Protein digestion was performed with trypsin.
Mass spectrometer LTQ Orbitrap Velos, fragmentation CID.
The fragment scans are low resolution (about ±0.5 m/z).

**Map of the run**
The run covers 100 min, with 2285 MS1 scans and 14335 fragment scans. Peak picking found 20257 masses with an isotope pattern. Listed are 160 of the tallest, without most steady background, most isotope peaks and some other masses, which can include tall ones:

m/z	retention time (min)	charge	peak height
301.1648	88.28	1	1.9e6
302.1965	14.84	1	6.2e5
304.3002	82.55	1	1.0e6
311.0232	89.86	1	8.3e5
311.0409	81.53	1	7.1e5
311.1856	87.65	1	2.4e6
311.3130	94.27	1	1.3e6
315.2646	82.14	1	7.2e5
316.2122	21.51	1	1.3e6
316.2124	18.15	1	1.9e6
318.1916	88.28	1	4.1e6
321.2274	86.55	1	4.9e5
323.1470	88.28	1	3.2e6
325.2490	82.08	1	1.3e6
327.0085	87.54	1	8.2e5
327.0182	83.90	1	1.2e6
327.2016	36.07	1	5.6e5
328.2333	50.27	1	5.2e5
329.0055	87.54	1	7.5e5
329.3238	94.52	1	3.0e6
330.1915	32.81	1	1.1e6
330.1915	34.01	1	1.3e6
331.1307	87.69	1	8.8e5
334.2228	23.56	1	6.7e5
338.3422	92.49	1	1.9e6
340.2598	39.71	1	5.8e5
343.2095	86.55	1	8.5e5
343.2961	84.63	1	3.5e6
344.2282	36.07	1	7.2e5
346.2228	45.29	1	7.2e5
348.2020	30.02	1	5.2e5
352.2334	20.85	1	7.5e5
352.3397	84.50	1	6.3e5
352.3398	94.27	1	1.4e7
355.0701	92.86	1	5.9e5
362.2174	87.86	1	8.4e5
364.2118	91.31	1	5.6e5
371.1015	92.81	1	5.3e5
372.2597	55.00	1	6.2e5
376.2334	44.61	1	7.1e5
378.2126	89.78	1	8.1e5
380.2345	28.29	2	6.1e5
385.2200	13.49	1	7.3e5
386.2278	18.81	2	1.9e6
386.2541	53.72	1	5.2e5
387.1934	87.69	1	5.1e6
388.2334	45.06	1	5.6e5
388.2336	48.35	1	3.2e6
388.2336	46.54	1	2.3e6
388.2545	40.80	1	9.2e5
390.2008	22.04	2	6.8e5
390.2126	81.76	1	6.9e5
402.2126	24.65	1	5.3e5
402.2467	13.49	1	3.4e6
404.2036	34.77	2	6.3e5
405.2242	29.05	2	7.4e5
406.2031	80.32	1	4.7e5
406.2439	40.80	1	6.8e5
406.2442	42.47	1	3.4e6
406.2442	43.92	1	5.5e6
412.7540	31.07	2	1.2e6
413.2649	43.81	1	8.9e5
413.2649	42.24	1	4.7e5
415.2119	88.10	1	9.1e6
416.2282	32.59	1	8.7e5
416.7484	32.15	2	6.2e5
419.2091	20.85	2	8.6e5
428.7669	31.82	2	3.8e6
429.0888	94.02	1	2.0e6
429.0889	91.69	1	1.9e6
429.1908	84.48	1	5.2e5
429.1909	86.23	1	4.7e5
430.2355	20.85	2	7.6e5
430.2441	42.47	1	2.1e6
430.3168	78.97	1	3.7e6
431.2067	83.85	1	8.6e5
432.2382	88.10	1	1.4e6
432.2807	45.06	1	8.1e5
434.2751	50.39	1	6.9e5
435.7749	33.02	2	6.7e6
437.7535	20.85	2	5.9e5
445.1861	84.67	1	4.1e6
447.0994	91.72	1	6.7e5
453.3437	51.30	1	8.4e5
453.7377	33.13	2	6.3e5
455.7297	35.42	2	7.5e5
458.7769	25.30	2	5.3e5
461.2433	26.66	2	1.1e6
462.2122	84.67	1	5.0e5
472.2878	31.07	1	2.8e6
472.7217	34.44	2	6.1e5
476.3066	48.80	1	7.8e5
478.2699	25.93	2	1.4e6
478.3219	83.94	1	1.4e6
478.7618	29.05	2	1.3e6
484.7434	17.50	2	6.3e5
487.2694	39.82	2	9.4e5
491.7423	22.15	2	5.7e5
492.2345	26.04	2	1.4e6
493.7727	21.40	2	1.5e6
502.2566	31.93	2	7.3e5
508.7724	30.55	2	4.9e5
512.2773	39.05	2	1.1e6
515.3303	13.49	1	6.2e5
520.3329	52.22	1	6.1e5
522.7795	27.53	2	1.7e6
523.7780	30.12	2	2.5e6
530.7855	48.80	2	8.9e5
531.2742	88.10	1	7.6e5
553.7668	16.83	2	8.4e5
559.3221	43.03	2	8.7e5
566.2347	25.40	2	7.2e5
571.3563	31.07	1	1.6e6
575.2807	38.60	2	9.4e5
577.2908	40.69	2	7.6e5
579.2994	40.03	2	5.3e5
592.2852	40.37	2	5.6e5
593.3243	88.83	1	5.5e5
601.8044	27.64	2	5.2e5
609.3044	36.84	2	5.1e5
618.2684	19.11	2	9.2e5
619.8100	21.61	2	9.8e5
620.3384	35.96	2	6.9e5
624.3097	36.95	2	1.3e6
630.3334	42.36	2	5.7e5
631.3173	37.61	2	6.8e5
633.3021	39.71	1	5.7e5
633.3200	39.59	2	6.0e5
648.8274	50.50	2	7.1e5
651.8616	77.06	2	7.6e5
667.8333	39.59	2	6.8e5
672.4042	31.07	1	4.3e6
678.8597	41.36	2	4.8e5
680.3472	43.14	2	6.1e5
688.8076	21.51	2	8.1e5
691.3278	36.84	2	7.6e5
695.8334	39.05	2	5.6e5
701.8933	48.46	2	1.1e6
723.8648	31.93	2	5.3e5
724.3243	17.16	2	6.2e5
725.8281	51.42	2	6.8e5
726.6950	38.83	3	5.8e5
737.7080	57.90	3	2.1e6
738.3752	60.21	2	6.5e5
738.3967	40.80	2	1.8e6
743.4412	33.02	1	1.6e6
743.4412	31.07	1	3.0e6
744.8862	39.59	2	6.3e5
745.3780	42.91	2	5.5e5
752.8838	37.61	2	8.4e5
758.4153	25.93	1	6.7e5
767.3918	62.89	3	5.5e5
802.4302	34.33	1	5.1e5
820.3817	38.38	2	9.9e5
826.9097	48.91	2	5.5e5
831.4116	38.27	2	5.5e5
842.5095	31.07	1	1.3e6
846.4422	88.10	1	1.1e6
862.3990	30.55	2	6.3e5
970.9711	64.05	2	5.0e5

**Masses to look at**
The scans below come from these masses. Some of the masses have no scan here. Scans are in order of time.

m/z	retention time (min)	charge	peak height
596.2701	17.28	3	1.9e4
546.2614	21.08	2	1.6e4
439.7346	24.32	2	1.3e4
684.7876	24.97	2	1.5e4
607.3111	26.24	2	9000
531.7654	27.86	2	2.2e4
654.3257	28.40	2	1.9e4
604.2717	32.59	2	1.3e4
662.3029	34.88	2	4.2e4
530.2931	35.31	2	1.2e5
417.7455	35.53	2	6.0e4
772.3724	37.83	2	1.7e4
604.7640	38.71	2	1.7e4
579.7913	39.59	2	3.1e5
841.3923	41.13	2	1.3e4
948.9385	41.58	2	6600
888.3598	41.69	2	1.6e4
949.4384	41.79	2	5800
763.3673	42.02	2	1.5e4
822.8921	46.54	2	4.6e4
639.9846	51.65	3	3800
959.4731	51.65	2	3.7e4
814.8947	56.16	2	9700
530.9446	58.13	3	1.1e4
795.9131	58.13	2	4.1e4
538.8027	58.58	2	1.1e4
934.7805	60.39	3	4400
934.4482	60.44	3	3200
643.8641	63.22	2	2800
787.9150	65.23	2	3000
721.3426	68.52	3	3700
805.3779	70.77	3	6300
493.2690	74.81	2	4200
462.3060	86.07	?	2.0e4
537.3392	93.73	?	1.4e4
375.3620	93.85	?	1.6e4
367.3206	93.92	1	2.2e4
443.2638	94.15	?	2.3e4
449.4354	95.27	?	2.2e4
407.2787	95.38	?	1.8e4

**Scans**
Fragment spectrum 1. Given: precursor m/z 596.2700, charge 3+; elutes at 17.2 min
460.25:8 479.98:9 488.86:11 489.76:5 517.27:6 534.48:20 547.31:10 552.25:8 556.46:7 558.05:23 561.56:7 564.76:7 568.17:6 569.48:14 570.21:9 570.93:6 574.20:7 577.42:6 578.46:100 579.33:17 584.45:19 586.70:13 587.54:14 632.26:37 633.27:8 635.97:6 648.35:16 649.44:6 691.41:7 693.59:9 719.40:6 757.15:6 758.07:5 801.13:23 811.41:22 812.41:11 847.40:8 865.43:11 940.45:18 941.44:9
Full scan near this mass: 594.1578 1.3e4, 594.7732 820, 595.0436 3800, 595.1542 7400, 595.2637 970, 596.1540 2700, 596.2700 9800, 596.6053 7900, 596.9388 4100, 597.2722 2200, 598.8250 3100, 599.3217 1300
Match: DASKDDSKEYTSPSEK (0.99)
Assigned peaks:
  460.25 y4
  547.31 y5
  648.35 y6
  811.41 y7
  940.45 y8
  578.46 y10 2+
  635.97 y11 2+
  693.59 y12 2+
  801.13 y14 2+
  558.05 y15 3+
  517.27 b5
  632.26 b6
  719.40 b7
  847.40 b8
  488.86 b9 2+
  570.21 b10 2+
  479.98 b9-H2O 2+
  633.27 b6 isotope
  649.44 y6 isotope
  812.41 y7 isotope
  941.44 y8 isotope

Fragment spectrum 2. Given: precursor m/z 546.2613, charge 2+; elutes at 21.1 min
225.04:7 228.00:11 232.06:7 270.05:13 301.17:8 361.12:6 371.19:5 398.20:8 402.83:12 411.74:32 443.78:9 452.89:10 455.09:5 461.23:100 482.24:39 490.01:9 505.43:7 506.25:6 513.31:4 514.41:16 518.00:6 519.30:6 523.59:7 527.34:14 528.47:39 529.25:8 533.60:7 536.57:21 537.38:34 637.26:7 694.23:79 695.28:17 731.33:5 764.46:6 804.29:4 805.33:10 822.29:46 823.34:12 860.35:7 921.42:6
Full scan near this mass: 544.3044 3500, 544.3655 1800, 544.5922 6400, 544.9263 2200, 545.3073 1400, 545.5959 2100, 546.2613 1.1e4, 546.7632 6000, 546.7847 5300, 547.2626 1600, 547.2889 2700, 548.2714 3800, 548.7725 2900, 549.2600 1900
Match: GLVQGM[+15.9949]EEGR (0.99)
Assigned peaks:
  232.06 y2
  361.12 y3
  490.01 y4
  637.26 y5
  694.23 y6
  822.29 y7
  411.74 y7 2+
  921.42 y8
  461.23 y8 2+
  270.05 b3
  398.20 b4
  455.09 b5
  731.33 b7
  860.35 b8
  804.29 y7-H2O
  805.33 y7-NH3
  402.83 y7-H2O 2+
  537.38 p-H2O 2+
  695.28 y6 isotope
  823.34 y7 isotope

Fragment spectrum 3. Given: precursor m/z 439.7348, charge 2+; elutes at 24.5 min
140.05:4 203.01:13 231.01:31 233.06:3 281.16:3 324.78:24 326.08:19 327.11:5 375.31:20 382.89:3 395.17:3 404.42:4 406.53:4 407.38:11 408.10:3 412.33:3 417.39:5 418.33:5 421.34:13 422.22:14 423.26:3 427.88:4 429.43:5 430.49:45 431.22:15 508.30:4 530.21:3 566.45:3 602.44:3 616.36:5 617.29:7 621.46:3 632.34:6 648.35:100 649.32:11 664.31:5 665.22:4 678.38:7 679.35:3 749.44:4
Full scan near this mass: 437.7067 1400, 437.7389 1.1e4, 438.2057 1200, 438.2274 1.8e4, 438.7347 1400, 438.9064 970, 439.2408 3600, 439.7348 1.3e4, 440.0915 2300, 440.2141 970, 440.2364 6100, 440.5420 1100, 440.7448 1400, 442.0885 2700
Match: no peptide assigned

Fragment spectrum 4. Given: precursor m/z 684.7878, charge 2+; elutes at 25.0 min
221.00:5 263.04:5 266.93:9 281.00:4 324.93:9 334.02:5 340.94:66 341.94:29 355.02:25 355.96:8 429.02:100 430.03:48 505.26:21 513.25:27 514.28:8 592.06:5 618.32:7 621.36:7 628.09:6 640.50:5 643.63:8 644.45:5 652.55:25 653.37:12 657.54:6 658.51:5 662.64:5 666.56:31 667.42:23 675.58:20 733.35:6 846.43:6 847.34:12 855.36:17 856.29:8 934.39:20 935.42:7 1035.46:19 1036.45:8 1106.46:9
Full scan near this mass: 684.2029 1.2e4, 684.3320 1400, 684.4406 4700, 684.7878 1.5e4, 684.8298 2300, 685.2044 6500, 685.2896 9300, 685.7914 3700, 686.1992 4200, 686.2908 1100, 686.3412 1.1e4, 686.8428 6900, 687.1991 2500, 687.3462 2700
Match: M[+15.9949]DATSNDITNDR (0.99)
Assigned peaks:
  505.26 y4
  618.32 y5
  733.35 y6
  847.34 y7
  934.39 y8
  1035.46 y9
  1106.46 y10
  263.04 b2
  334.02 b3
  846.43 b8-H2O
  675.58 p-H2O 2+
  935.42 y8 isotope
  1036.45 y9 isotope

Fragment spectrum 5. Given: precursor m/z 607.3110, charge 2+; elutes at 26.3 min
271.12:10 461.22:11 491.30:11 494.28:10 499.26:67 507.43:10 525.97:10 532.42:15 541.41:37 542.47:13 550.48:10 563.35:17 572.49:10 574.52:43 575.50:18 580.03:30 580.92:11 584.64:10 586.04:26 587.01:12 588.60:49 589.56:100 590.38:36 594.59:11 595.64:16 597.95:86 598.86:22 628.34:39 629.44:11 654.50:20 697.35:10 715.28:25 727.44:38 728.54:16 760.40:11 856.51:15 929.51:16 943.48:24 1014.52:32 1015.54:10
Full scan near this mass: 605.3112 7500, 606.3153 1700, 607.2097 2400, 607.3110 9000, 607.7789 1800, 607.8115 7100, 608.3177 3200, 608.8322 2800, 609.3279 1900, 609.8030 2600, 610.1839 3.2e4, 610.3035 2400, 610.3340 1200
Match: AQASEVEPLRN (0.99)
Assigned peaks:
  499.26 y4
  628.34 y5
  727.44 y6
  856.51 y7
  943.48 y8
  1014.52 y9
  271.12 b3
  715.28 b7
  541.41 b10 2+
  697.35 b7-H2O
  597.95 p-H2O 2+
  629.44 y5 isotope
  728.54 y6 isotope
  1015.54 y9 isotope

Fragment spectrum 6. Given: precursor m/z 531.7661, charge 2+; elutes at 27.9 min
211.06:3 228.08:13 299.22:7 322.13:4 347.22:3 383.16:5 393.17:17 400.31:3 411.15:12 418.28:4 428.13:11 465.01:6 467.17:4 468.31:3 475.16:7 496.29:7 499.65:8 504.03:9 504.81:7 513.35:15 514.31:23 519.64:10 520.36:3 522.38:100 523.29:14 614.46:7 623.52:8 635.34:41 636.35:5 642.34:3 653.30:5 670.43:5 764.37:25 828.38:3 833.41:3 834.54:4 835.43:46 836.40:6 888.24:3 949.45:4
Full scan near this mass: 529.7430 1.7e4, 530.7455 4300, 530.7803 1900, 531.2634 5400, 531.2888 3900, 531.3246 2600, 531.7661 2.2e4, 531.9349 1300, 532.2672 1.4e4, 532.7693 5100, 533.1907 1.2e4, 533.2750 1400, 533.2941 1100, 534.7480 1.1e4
Match: LNAELEAM[+15.9949]R (0.99)
Assigned peaks:
  322.13 y2
  393.17 y3
  522.38 y4
  635.34 y5
  764.37 y6
  835.43 y7
  418.28 y7 2+
  949.45 y8
  475.16 y8 2+
  228.08 b2
  299.22 b3
  428.13 b4
  670.43 b6
  211.06 b2-NH3
  411.15 b4-NH3
  653.30 b6-NH3
  400.31 a4
  513.35 a5
  642.34 a6
  636.35 y5 isotope
  836.40 y7 isotope

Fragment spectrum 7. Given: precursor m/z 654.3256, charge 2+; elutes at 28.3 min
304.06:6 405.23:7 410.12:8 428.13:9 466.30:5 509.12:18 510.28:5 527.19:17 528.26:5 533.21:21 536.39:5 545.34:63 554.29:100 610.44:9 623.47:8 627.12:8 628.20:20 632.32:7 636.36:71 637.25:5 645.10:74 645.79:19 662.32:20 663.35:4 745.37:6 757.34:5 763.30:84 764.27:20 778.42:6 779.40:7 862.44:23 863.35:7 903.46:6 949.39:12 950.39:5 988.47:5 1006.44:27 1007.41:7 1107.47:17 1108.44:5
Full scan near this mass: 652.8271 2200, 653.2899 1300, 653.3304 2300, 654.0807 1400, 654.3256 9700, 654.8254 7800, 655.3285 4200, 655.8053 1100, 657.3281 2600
Match: SLTGSVTEQTER (0.99)
Assigned peaks:
  304.06 y2
  405.23 y3
  533.21 y4
  662.32 y5
  763.30 y6
  862.44 y7
  949.39 y8
  1006.44 y9
  1107.47 y10
  554.29 y10 2+
  545.34 b6
  903.46 b9
  745.37 y6-H2O
  466.30 y8-H2O 2+
  988.47 y9-H2O
  428.13 b5-H2O
  527.19 b6-H2O
  628.20 b7-H2O
  757.34 b8-H2O
  645.10 p-H2O 2+
  663.35 y5 isotope
  764.27 y6 isotope
  863.35 y7 isotope
  950.39 y8 isotope
  1007.41 y9 isotope
  1108.44 y10 isotope

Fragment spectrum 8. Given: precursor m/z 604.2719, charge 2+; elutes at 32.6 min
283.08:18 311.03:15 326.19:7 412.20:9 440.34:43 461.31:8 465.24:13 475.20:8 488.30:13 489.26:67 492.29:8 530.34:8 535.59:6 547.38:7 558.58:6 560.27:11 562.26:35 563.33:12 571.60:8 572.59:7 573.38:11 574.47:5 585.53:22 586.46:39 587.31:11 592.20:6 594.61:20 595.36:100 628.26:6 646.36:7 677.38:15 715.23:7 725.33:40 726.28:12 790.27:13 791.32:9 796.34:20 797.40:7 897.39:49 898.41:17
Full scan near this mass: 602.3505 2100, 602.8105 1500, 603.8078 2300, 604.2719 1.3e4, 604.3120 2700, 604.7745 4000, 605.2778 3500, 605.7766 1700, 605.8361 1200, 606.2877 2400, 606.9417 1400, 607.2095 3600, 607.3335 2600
Match: YFTAYSENGR (0.95)
Assigned peaks:
  475.20 y4
  562.26 y5
  725.33 y6
  796.34 y7
  897.39 y8
  311.03 b2
  412.20 b3
  646.36 b5
  440.34 y8-H2O 2+
  465.24 b4-H2O
  628.26 b5-H2O
  715.23 b6-H2O
  283.08 a2
  595.36 p-H2O 2+
  563.33 y5 isotope
  726.28 y6 isotope
  797.40 y7 isotope
  898.41 y8 isotope

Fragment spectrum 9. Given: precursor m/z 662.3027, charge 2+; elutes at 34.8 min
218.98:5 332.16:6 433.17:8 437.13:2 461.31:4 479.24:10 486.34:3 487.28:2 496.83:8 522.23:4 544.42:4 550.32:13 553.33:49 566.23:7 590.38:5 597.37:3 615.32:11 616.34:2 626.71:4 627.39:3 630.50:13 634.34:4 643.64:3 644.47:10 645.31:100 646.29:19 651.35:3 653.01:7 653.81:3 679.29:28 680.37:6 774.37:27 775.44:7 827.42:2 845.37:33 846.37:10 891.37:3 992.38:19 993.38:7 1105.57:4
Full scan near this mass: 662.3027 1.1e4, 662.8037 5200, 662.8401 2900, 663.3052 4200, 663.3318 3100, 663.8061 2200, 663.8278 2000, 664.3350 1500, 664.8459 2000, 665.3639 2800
Match: AFIM[+15.9949]AEPDGSNR (0.99)
Assigned peaks:
  433.17 y4
  645.31 y6
  774.37 y7
  845.37 y8
  992.38 y9
  496.83 y9 2+
  1105.57 y10
  553.33 y10 2+
  626.71 y11 2+
  218.98 b2
  332.16 b3
  479.24 b4
  550.32 b5
  679.29 b6
  891.37 b8
  827.42 y8-H2O
  461.31 b4-H2O
  522.23 a5
  651.35 a6
  646.29 y6 isotope
  680.37 b6 isotope
  775.44 y7 isotope
  846.37 y8 isotope
  993.38 y9 isotope

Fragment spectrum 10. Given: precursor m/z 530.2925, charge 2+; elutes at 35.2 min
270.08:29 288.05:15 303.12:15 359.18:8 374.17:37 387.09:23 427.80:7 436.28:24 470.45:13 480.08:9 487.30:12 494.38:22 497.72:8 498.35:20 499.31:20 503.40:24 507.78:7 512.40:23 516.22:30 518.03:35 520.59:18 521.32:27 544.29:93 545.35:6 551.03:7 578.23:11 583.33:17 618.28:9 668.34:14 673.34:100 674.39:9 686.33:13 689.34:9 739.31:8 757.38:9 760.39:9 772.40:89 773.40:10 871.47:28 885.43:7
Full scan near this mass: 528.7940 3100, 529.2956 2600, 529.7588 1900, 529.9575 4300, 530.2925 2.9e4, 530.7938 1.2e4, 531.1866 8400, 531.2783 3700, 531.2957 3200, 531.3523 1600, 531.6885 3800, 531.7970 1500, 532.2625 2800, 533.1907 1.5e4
Match: TSVVEGLAQR (0.99)
Assigned peaks:
  303.12 y2
  374.17 y3
  487.30 y4
  544.29 y5
  673.34 y6
  772.40 y7
  871.47 y8
  436.28 y8 2+
  288.05 b3
  387.09 b4
  516.22 b5
  686.33 b7
  757.38 b8
  885.43 b9
  270.08 b3-H2O
  668.34 b7-H2O
  739.31 b8-H2O
  359.18 a4
  521.32 p-H2O 2+
  674.39 y6 isotope
  773.40 y7 isotope

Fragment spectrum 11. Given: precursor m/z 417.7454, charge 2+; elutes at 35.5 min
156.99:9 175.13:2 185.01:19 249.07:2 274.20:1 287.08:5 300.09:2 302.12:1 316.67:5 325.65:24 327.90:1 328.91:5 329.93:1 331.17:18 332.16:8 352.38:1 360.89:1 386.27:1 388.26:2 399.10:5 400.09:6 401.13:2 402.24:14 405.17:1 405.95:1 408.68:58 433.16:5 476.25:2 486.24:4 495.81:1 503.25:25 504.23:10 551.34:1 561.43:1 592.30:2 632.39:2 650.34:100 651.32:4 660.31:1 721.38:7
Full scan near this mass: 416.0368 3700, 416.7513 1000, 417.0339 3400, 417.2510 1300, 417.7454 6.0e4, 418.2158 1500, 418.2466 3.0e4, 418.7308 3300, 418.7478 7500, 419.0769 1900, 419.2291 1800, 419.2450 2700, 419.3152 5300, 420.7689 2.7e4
Match: LAFTAGVR (0.99)
Assigned peaks:
  175.13 y1
  274.20 y2
  331.17 y3
  402.24 y4
  503.25 y5
  650.34 y6
  325.65 y6 2+
  721.38 y7
  185.01 b2
  332.16 b3
  433.16 b4
  316.67 y6-H2O 2+
  476.25 a5
  156.99 y1-H2O or a2
  408.68 p-H2O 2+
  651.32 y6 isotope

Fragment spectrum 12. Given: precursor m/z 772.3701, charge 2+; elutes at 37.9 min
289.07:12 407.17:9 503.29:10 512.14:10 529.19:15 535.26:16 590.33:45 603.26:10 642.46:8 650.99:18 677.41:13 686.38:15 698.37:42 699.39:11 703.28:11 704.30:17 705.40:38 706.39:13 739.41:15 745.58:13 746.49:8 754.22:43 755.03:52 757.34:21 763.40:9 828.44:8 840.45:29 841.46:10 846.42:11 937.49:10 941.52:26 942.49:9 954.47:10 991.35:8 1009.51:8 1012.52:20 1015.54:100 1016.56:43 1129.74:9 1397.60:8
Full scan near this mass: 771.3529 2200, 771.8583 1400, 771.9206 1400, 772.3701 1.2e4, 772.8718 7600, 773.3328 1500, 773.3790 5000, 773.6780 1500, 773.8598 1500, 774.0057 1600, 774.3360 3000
Match: DQNGNPNTLSTIGGR (0.90)
Assigned peaks:
  289.07 y3
  503.29 y5
  590.33 y6
  703.28 y7
  1015.54 y10
  1129.74 y11
  650.99 y13 2+
  529.19 b5
  954.47 b9
  686.38 y7-NH3
  512.14 b5-NH3
  937.49 b9-NH3
  763.40 p-H2O 2+
  1016.56 y10 isotope

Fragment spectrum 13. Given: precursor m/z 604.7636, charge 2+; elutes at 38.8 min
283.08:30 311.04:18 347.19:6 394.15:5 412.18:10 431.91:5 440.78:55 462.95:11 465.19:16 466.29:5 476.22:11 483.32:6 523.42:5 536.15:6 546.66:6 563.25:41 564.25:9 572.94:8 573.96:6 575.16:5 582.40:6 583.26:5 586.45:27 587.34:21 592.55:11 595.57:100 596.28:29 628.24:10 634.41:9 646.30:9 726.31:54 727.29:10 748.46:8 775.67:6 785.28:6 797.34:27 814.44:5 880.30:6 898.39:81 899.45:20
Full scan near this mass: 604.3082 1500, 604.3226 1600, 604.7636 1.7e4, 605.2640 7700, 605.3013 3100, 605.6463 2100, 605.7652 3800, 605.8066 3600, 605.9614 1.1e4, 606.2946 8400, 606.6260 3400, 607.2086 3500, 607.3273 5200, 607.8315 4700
Against scan 8, this peptide measures about 0.98 Da heavier. Shared peaks include that scan's b2, b3 and b5.
Match: YFTAYSEN[+0.9840]GR (0.95)
Assigned peaks:
  347.19 y3
  476.22 y4
  563.25 y5
  726.31 y6
  797.34 y7
  898.39 y8
  523.42 y9 2+
  311.04 b2
  412.18 b3
  483.32 b4
  646.30 b5
  880.30 y8-H2O
  440.78 y8-H2O 2+
  394.15 b3-H2O
  465.19 b4-H2O
  628.24 b5-H2O
  283.08 a2
  595.57 p-H2O 2+
  466.29 b4-H2O isotope
  564.25 y5 isotope
  727.29 y6 isotope
  899.45 y8 isotope

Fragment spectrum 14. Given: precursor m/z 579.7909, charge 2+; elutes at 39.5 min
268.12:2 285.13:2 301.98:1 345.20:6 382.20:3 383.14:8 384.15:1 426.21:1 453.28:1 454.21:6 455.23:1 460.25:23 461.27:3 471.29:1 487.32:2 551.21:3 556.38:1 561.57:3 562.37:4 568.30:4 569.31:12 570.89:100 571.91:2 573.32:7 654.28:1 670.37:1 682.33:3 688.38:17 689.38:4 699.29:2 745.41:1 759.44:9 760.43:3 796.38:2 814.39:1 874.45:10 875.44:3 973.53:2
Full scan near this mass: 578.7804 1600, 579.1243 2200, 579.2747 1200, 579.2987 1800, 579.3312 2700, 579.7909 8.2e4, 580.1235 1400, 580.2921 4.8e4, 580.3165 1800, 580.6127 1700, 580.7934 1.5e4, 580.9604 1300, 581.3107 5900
Match: no peptide assigned

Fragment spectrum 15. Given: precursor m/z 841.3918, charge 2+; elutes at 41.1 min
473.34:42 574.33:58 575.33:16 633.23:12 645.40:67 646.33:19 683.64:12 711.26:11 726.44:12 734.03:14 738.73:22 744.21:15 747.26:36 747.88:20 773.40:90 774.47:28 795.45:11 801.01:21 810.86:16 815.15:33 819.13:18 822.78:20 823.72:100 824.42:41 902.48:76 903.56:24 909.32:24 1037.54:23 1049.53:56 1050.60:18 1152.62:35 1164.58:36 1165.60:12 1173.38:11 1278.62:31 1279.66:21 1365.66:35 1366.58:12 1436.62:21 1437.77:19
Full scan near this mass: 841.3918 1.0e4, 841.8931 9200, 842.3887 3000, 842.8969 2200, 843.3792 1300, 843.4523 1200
Match: STGASNDFEQATNIAR (0.99)
Assigned peaks:
  473.34 y4
  574.33 y5
  645.40 y6
  773.40 y7
  902.48 y8
  1049.53 y9
  1164.58 y10
  1278.62 y11
  1365.66 y12
  683.64 y12 2+
  747.26 y14 2+
  633.23 b7
  909.32 b9
  1037.54 b10
  1436.62 b14 or y13
  575.33 y5 isotope
  646.33 y6 isotope
  774.47 y7 isotope
  903.56 y8 isotope
  1050.60 y9 isotope
  1165.60 y10 isotope
  1279.66 y11 isotope
  1366.58 y12 isotope

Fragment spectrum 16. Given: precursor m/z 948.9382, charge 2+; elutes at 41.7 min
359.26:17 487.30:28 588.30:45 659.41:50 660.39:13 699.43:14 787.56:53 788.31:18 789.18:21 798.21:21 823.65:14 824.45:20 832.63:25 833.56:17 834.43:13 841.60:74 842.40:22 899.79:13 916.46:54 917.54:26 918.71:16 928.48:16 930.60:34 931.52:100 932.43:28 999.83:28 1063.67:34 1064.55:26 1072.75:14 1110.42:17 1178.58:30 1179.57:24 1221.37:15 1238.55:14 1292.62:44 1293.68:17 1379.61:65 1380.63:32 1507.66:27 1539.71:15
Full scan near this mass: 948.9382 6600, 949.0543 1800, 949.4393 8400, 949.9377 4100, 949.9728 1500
Match: SQSSGASNDFEQATQIAR (0.99)
Assigned peaks:
  359.26 y3
  487.30 y4
  588.30 y5
  659.41 y6
  787.56 y7
  916.46 y8
  1063.67 y9
  1178.58 y10
  1292.62 y11
  1379.61 y12
  1507.66 y14
  798.21 y15 2+
  841.60 y16 2+
  1110.42 b11
  1238.55 b12
  832.63 y16-H2O 2+
  1221.37 b12-NH3
  660.39 y6 isotope
  917.54 y8 isotope
  1064.55 y9 isotope
  1179.57 y10 isotope
  1293.68 y11 isotope
  1380.63 y12 isotope

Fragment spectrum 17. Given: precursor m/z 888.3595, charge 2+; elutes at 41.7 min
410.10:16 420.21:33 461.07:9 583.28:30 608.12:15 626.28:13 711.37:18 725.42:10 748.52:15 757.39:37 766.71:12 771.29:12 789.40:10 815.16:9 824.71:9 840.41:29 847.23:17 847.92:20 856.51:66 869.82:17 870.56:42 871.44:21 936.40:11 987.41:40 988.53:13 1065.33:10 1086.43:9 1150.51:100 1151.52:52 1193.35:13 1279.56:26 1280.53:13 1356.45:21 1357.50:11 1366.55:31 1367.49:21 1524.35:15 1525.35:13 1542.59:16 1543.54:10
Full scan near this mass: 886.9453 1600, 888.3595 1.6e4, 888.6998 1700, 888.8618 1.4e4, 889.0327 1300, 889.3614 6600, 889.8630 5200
Match: FDM[+15.9949]SEYM[+15.9949]EQYSVSK (0.99)
Assigned peaks:
  420.21 y4
  583.28 y5
  711.37 y6
  840.41 y7
  987.41 y8
  1150.51 y9
  1279.56 y10
  1366.55 y11
  757.39 y12 2+
  410.10 b3
  626.28 b5
  789.40 b6
  936.40 b7
  1065.33 b8
  1193.35 b9
  1356.45 b10
  1542.59 b12
  748.52 y12-H2O 2+
  608.12 b5-H2O
  771.29 b6-H2O
  988.53 y8 isotope
  1151.52 y9 isotope
  1280.53 y10 isotope
  1357.50 b10 isotope
  1367.49 y11 isotope
  1543.54 b12 isotope

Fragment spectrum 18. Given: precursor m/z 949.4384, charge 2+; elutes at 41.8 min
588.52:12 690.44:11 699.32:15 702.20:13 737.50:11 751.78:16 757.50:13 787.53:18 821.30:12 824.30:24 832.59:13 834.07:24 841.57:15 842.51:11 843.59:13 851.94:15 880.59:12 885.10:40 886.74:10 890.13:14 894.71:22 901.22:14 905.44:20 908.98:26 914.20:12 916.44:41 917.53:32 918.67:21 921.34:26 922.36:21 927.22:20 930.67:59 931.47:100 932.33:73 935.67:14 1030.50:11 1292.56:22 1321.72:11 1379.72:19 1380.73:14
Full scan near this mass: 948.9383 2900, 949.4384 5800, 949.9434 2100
Match: SQSSGASNDFEQATQIAR as its M+1 isotope (0.90)
Assigned peaks:
  787.53 y7
  916.44 y8
  1292.56 y11
  1379.72 y12
  690.44 y12 2+
  841.57 y16 2+
  905.44 y17 2+
  702.20 b8-NH3
  1380.73 y12 isotope

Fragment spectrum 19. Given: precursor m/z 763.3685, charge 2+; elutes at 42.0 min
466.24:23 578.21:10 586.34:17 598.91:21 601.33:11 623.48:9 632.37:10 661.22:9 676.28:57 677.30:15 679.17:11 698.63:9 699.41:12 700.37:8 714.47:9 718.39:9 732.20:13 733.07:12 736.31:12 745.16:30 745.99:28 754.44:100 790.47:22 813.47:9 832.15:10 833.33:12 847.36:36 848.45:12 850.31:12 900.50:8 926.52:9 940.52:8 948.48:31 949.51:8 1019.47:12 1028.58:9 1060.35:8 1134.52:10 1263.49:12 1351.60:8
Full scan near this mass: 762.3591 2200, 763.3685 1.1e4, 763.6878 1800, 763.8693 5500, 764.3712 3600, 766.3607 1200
Match: YVEDATGNPLYQR (0.99)
Assigned peaks:
  466.24 y3
  676.28 y5
  790.47 y6
  847.36 y7
  948.48 y8
  1019.47 y9
  1134.52 y10
  1263.49 y11
  632.37 y11 2+
  578.21 b5
  679.17 b6
  736.31 b7
  850.31 b8
  1060.35 b10
  1351.60 b12
  661.22 b6-H2O
  833.33 b8-NH3
  754.44 p-H2O 2+
  677.30 y5 isotope
  848.45 y7 isotope
  949.51 y8 isotope

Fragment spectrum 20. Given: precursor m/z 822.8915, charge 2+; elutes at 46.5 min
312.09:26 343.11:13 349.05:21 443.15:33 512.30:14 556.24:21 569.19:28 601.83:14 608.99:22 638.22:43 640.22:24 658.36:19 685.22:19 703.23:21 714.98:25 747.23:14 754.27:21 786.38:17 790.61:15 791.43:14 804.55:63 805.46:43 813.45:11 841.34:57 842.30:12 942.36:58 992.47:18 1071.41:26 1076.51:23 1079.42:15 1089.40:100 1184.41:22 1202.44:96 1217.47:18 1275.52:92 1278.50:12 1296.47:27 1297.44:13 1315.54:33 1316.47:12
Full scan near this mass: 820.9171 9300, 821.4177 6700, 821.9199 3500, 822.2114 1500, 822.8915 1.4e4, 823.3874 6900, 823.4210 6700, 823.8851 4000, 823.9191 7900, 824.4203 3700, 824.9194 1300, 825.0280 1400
Match: DTIIIM[+15.9949]TSNAGYSDK (0.99)
Assigned peaks:
  349.05 y3
  512.30 y4
  569.19 y5
  640.22 y6
  754.27 y7
  841.34 y8
  942.36 y9
  1089.40 y10
  1202.44 y11
  601.83 y11 2+
  1315.54 y12
  658.36 y12 2+
  714.98 y13 2+
  443.15 b4
  556.24 b5
  703.23 b6
  1076.51 b10
  1296.47 b12
  1071.41 y10-H2O
  1184.41 y11-H2O
  312.09 b3-H2O
  685.22 b6-H2O
  786.38 b7-H2O
  1278.50 b12-H2O
  842.30 y8 isotope
  1297.44 b12 isotope
  1316.47 y12 isotope

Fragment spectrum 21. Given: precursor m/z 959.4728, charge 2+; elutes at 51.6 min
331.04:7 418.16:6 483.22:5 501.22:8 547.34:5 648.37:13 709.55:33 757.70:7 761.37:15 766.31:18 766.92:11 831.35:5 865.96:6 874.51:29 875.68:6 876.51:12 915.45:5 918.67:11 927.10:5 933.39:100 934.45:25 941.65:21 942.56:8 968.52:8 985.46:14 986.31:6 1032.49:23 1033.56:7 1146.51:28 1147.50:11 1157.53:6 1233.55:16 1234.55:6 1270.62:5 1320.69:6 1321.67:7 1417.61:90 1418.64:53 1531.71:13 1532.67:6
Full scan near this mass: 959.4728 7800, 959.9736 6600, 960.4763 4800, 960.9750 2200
Match: AVSENPSSNVGDLTESLAK (0.99)
Assigned peaks:
  331.04 y3
  418.16 y4
  547.34 y5
  648.37 y6
  761.37 y7
  876.51 y8
  933.39 y9
  1032.49 y10
  1146.51 y11
  1233.55 y12
  1320.69 y13
  1417.61 y14
  709.55 y14 2+
  1531.71 y15
  766.31 y15 2+
  831.35 y16 2+
  874.51 y17 2+
  501.22 b5
  985.46 b10
  1157.53 b12
  1270.62 b13
  915.45 y9-H2O
  483.22 b5-H2O
  934.45 y9 isotope
  986.31 b10 isotope
  1033.56 y10 isotope
  1147.50 y11 isotope
  1234.55 y12 isotope
  1418.64 y14 isotope
  1532.67 y15 isotope

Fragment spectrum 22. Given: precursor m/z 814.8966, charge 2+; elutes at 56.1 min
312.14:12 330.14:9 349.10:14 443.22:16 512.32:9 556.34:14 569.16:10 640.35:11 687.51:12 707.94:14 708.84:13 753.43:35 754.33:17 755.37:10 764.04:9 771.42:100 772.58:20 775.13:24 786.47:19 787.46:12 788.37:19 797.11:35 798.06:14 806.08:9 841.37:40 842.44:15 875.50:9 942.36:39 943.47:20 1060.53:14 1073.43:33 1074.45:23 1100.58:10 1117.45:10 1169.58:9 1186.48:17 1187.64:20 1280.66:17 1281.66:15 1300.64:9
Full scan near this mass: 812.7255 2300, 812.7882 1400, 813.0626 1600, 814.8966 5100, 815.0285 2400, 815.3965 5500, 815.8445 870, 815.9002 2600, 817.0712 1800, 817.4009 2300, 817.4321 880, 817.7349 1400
Relative to scan 20, the neutral mass is about 15.99 Da lighter. Shared peaks include scan 20's b5, y3, y4, y5, y6, y7, y8 and y9. Moved by the same mass: scan 20's b10 to 1060.53, b12 to 1280.66, y10 to 1073.43, y11 to 1186.48.
Match: DTIIIMTSNAGYSDK (0.99)
Assigned peaks:
  349.10 y3
  512.32 y4
  569.16 y5
  640.35 y6
  754.33 y7
  841.37 y8
  942.36 y9
  1073.43 y10
  1186.48 y11
  330.14 b3
  443.22 b4
  556.34 b5
  788.37 b7
  875.50 b8
  1060.53 b10
  1117.45 b11
  1280.66 b12
  1169.58 y11-NH3
  312.14 b3-H2O
  1100.58 b11-NH3
  806.08 p-H2O 2+
  755.37 y7 isotope
  842.44 y8 isotope
  943.47 y9 isotope
  1074.45 y10 isotope
  1281.66 b12 isotope

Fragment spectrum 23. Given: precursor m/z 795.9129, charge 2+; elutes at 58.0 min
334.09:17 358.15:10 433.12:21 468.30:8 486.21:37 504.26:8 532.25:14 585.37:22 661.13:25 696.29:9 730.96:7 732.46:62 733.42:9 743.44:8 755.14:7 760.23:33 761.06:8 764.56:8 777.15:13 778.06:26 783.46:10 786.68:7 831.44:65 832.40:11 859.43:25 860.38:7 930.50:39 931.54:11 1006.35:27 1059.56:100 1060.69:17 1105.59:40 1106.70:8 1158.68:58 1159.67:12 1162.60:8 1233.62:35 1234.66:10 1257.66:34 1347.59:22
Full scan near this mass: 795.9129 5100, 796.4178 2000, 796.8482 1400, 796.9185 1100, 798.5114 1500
Match: M[+15.9949]GEVVEVVFVGANPK (0.99)
Assigned peaks:
  358.15 y3
  486.21 y5
  585.37 y6
  732.46 y7
  831.44 y8
  930.50 y9
  1059.56 y10
  1158.68 y11
  1257.66 y12
  334.09 b3
  433.12 b4
  532.25 b5
  661.13 b6
  760.23 b7
  859.43 b8
  1006.35 b9
  1105.59 b10
  1162.60 b11
  1233.62 b12
  1347.59 b13
  468.30 y5-H2O
  743.44 b7-NH3
  504.26 a5
  733.42 y7 isotope
  761.06 b7 isotope
  832.40 y8 isotope
  860.38 b8 isotope
  931.54 y9 isotope
  1060.69 y10 isotope
  1106.70 b10 isotope
  1159.67 y11 isotope
  1234.66 b12 isotope

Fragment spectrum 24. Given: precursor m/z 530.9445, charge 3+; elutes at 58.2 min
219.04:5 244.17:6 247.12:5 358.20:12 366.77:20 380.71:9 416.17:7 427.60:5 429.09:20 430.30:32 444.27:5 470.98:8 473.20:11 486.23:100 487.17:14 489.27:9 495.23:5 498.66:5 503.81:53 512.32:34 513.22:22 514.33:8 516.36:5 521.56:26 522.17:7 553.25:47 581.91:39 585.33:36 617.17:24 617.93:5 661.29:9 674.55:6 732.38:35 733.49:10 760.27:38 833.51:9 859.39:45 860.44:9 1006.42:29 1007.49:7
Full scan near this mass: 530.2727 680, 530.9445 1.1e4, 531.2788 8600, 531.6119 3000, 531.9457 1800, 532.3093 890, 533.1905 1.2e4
The same neutral mass as scan 23, at another charge and at about the same time. The peaks in common include that scan's b6, b7, b8, b9, y3, y5, y6 and y7.
Match: M[+15.9949]GEVVEVVFVGANPK (0.99)
Assigned peaks:
  244.17 y2
  358.20 y3
  429.09 y4
  486.23 y5
  585.33 y6
  732.38 y7
  366.77 y7 2+
  661.29 b6
  760.27 b7
  380.71 b7 2+
  859.39 b8
  430.30 b8 2+
  1006.42 b9
  503.81 b9 2+
  553.25 b10 2+
  581.91 b11 2+
  617.17 b12 2+
  674.55 b13 2+
  487.17 y5 isotope
  733.49 y7 isotope
  860.44 b8 isotope
  1007.49 b9 isotope

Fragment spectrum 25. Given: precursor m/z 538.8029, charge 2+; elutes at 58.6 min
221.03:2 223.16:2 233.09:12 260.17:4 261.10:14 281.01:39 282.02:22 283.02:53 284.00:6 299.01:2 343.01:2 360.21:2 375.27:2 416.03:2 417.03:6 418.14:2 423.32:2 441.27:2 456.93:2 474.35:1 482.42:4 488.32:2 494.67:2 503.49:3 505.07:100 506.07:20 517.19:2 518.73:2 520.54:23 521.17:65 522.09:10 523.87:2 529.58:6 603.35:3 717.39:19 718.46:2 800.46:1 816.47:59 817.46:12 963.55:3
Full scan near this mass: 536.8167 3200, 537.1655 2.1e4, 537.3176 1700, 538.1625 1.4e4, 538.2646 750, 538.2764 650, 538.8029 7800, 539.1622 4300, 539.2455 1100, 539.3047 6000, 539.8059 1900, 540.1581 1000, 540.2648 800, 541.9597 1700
Match: LFVNDLDLK (0.99)
Assigned peaks:
  260.17 y2
  375.27 y3
  603.35 y5
  717.39 y6
  816.47 y7
  963.55 y8
  482.42 y8 2+
  261.10 b2
  360.21 b3
  817.46 b7
  233.09 a2
  718.46 y6 isotope

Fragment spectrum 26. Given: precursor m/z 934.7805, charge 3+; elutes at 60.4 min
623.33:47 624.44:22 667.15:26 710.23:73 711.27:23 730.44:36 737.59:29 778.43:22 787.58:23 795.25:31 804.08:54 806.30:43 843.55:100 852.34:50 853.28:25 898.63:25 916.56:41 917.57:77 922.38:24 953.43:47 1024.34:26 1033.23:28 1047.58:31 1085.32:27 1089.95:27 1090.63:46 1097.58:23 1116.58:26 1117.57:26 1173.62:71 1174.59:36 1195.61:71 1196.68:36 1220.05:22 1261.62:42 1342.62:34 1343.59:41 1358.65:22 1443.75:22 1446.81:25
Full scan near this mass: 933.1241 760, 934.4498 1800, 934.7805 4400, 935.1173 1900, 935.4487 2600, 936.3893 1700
Match: IGPVELQSSGQVFTGQGYDQSPYSEK as its M+1 isotope (0.90)
Assigned peaks:
  623.33 y5
  710.23 y6
  953.43 y8
  1116.58 y9
  1173.62 y10
  1358.65 y12
  730.44 y13 2+
  804.08 y14 2+
  917.57 y16 2+
  1033.23 y19 2+
  737.59 b7
  1195.61 b12
  1342.62 b13
  1443.75 b14
  843.55 b17 2+
  1089.95 b21 2+
  1220.05 b23 2+
  624.44 y5 isotope
  711.27 y6 isotope
  1174.59 y10 isotope
  1196.68 b12 isotope

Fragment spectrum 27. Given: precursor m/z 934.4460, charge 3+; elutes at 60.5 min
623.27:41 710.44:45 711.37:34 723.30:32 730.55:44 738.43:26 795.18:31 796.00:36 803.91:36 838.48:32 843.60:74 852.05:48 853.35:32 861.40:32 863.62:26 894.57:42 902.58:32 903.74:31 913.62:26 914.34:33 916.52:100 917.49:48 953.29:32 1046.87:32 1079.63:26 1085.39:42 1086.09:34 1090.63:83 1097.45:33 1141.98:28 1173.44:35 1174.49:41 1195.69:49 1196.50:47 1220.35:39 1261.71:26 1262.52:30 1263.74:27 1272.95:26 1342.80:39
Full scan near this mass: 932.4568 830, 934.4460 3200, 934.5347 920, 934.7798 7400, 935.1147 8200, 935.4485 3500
Match: IGPVELQSSGQVFTGQGYDQSPYSEK (0.90)
Assigned peaks:
  623.27 y5
  710.44 y6
  838.48 y7
  953.29 y8
  1173.44 y10
  730.55 y13 2+
  803.91 y14 2+
  853.35 y15 2+
  1097.45 y20 2+
  1195.69 b12
  1342.80 b13
  843.60 b17 2+
  1046.87 b20 2+
  1220.35 b23 2+
  1079.63 b11-NH3

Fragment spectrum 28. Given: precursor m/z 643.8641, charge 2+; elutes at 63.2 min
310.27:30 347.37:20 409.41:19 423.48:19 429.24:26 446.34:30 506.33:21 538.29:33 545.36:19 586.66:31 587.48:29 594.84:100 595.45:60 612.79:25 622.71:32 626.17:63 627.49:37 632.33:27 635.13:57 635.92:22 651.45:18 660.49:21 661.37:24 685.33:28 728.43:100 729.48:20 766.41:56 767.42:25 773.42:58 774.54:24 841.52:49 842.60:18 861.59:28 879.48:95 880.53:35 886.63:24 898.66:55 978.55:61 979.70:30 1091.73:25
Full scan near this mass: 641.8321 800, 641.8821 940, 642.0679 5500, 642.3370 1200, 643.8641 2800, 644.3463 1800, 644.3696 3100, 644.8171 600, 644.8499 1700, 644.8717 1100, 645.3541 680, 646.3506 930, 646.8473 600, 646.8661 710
Match: VGDELDLVVISK (0.90)
Assigned peaks:
  347.37 y3
  446.34 y4
  545.36 y5
  773.42 y7
  886.63 y8
  841.52 b8
  429.24 y4-NH3
  635.13 p-H2O 2+
  774.54 y7 isotope
  842.60 b8 isotope

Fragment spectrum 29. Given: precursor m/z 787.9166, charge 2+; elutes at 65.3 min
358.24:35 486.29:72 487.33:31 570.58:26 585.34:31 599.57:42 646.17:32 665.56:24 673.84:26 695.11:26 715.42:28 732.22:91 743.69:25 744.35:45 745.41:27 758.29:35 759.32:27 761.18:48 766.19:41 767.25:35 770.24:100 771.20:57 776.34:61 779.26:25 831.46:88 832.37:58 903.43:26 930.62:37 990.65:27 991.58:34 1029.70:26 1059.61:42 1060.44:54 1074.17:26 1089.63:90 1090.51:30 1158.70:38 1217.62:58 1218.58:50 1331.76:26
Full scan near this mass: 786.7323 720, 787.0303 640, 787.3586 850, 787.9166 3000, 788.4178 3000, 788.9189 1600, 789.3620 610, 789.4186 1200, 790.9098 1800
Against scan 23, this peptide measures about 15.99 Da lighter. The peaks in common include that scan's y3, y5, y6, y8, y9, y10 and y11. Moved by the same mass: that scan's b7 to 744.35, b9 to 990.65, b10 to 1089.63, b12 to 1217.62, b13 to 1331.76.
Match: MGEVVEVVFVGANPK (0.99)
Assigned peaks:
  358.24 y3
  486.29 y5
  585.34 y6
  831.46 y8
  930.62 y9
  1059.61 y10
  1158.70 y11
  744.35 b7
  990.65 b9
  1089.63 b10
  1217.62 b12
  1331.76 b13
  715.42 y7-NH3
  779.26 p-H2O 2+
  487.33 y5 isotope
  745.41 b7 isotope
  832.37 y8 isotope
  1090.51 b10 isotope
  1218.58 b12 isotope

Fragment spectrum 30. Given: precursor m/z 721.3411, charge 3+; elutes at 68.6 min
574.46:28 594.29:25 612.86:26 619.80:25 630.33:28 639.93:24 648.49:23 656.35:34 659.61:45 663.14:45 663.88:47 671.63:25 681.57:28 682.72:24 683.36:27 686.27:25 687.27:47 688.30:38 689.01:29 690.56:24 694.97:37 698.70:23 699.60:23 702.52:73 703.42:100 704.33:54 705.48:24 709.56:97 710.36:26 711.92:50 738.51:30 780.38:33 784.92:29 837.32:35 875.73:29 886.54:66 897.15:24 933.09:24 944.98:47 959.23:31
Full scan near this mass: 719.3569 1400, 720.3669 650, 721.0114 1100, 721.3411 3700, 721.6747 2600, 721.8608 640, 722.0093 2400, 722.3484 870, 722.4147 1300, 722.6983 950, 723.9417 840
Match: TN[+0.9840]GVSQVFYLNTGDASNFAR (0.45)
Assigned peaks:
  594.29 y5
  780.38 y7
  837.32 y8
  738.51 y13 2+
  944.98 y17 2+
  687.27 b7
  612.86 b11 2+
  663.14 b12 2+
  784.92 b15 2+
  959.23 b18 2+

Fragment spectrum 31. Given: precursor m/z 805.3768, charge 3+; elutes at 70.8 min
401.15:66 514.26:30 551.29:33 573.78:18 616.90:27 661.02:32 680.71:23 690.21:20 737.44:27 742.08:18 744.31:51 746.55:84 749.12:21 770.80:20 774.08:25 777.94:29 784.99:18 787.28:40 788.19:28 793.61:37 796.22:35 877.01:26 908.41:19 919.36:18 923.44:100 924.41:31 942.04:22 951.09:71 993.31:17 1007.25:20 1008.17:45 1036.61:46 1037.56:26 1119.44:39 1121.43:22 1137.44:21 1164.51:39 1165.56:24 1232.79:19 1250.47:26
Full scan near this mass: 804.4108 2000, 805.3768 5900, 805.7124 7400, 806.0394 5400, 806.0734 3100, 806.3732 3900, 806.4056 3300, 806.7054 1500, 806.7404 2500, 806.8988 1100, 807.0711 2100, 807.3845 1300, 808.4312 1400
Match: TALGNDETM[+15.9949]STIQLDFM[+15.9949]LPER (0.90)
Assigned peaks:
  401.15 y3
  514.26 y4
  923.44 y7
  1164.51 y9
  1121.43 y19 2+
  1137.44 b11
  1250.47 b12
  746.55 b14 2+
  951.09 b17 2+
  1007.25 b18 2+
  1119.44 b11-H2O
  616.90 b12-H2O 2+
  737.44 b14-H2O 2+
  942.04 b17-H2O 2+
  680.71 b13-H2O 2+ or y11-H2O 2+
  690.21 y11 2+ or b13 2+
  1036.61 y17 2+ or y8
  924.41 y7 isotope
  1165.56 y9 isotope

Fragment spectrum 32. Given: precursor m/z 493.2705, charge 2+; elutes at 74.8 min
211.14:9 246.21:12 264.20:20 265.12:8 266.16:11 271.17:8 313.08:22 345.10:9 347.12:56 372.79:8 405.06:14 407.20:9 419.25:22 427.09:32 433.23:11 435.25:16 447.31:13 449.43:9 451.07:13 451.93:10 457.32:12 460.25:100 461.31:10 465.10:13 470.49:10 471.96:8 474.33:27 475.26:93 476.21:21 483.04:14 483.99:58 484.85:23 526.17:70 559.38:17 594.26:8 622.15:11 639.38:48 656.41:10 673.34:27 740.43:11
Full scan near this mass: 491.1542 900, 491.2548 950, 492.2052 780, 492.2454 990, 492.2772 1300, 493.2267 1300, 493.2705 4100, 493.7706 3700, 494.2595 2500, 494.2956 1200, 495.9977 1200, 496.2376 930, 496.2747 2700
Match: no confident match

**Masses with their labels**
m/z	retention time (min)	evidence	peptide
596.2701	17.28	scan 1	DASKDDSKEYTSPSEK
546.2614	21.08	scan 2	GLVQGM[+15.9949]EEGR
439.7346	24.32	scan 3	no label
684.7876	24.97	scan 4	M[+15.9949]DATSNDITNDR
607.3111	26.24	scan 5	AQASEVEPLRN
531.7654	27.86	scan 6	LNAELEAM[+15.9949]R
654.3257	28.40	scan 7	SLTGSVTEQTER
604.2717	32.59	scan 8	YFTAYSENGR
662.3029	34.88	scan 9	AFIM[+15.9949]AEPDGSNR
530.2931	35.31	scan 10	TSVVEGLAQR
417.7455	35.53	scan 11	LAFTAGVR
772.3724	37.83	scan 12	DQNGNPNTLSTIGGR
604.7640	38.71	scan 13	YFTAYSEN[+0.9840]GR
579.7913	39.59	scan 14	no label
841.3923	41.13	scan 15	STGASNDFEQATNIAR
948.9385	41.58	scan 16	SQSSGASNDFEQATQIAR
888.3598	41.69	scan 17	FDM[+15.9949]SEYM[+15.9949]EQYSVSK
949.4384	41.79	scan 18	SQSSGASNDFEQATQIAR as its M+1 isotope
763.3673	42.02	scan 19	YVEDATGNPLYQR
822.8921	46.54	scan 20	DTIIIM[+15.9949]TSNAGYSDK
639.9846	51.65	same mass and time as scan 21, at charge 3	AVSENPSSNVGDLTESLAK
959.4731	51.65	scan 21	AVSENPSSNVGDLTESLAK
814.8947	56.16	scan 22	DTIIIMTSNAGYSDK
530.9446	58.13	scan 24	M[+15.9949]GEVVEVVFVGANPK
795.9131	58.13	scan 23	M[+15.9949]GEVVEVVFVGANPK
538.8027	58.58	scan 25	LFVNDLDLK
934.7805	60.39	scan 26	IGPVELQSSGQVFTGQGYDQSPYSEK as its M+1 isotope
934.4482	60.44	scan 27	IGPVELQSSGQVFTGQGYDQSPYSEK
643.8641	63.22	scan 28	VGDELDLVVISK
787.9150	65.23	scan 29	MGEVVEVVFVGANPK
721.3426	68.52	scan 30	TN[+0.9840]GVSQVFYLNTGDASNFAR (only a guess)
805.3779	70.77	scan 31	TALGNDETM[+15.9949]STIQLDFM[+15.9949]LPER
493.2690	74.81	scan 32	no label
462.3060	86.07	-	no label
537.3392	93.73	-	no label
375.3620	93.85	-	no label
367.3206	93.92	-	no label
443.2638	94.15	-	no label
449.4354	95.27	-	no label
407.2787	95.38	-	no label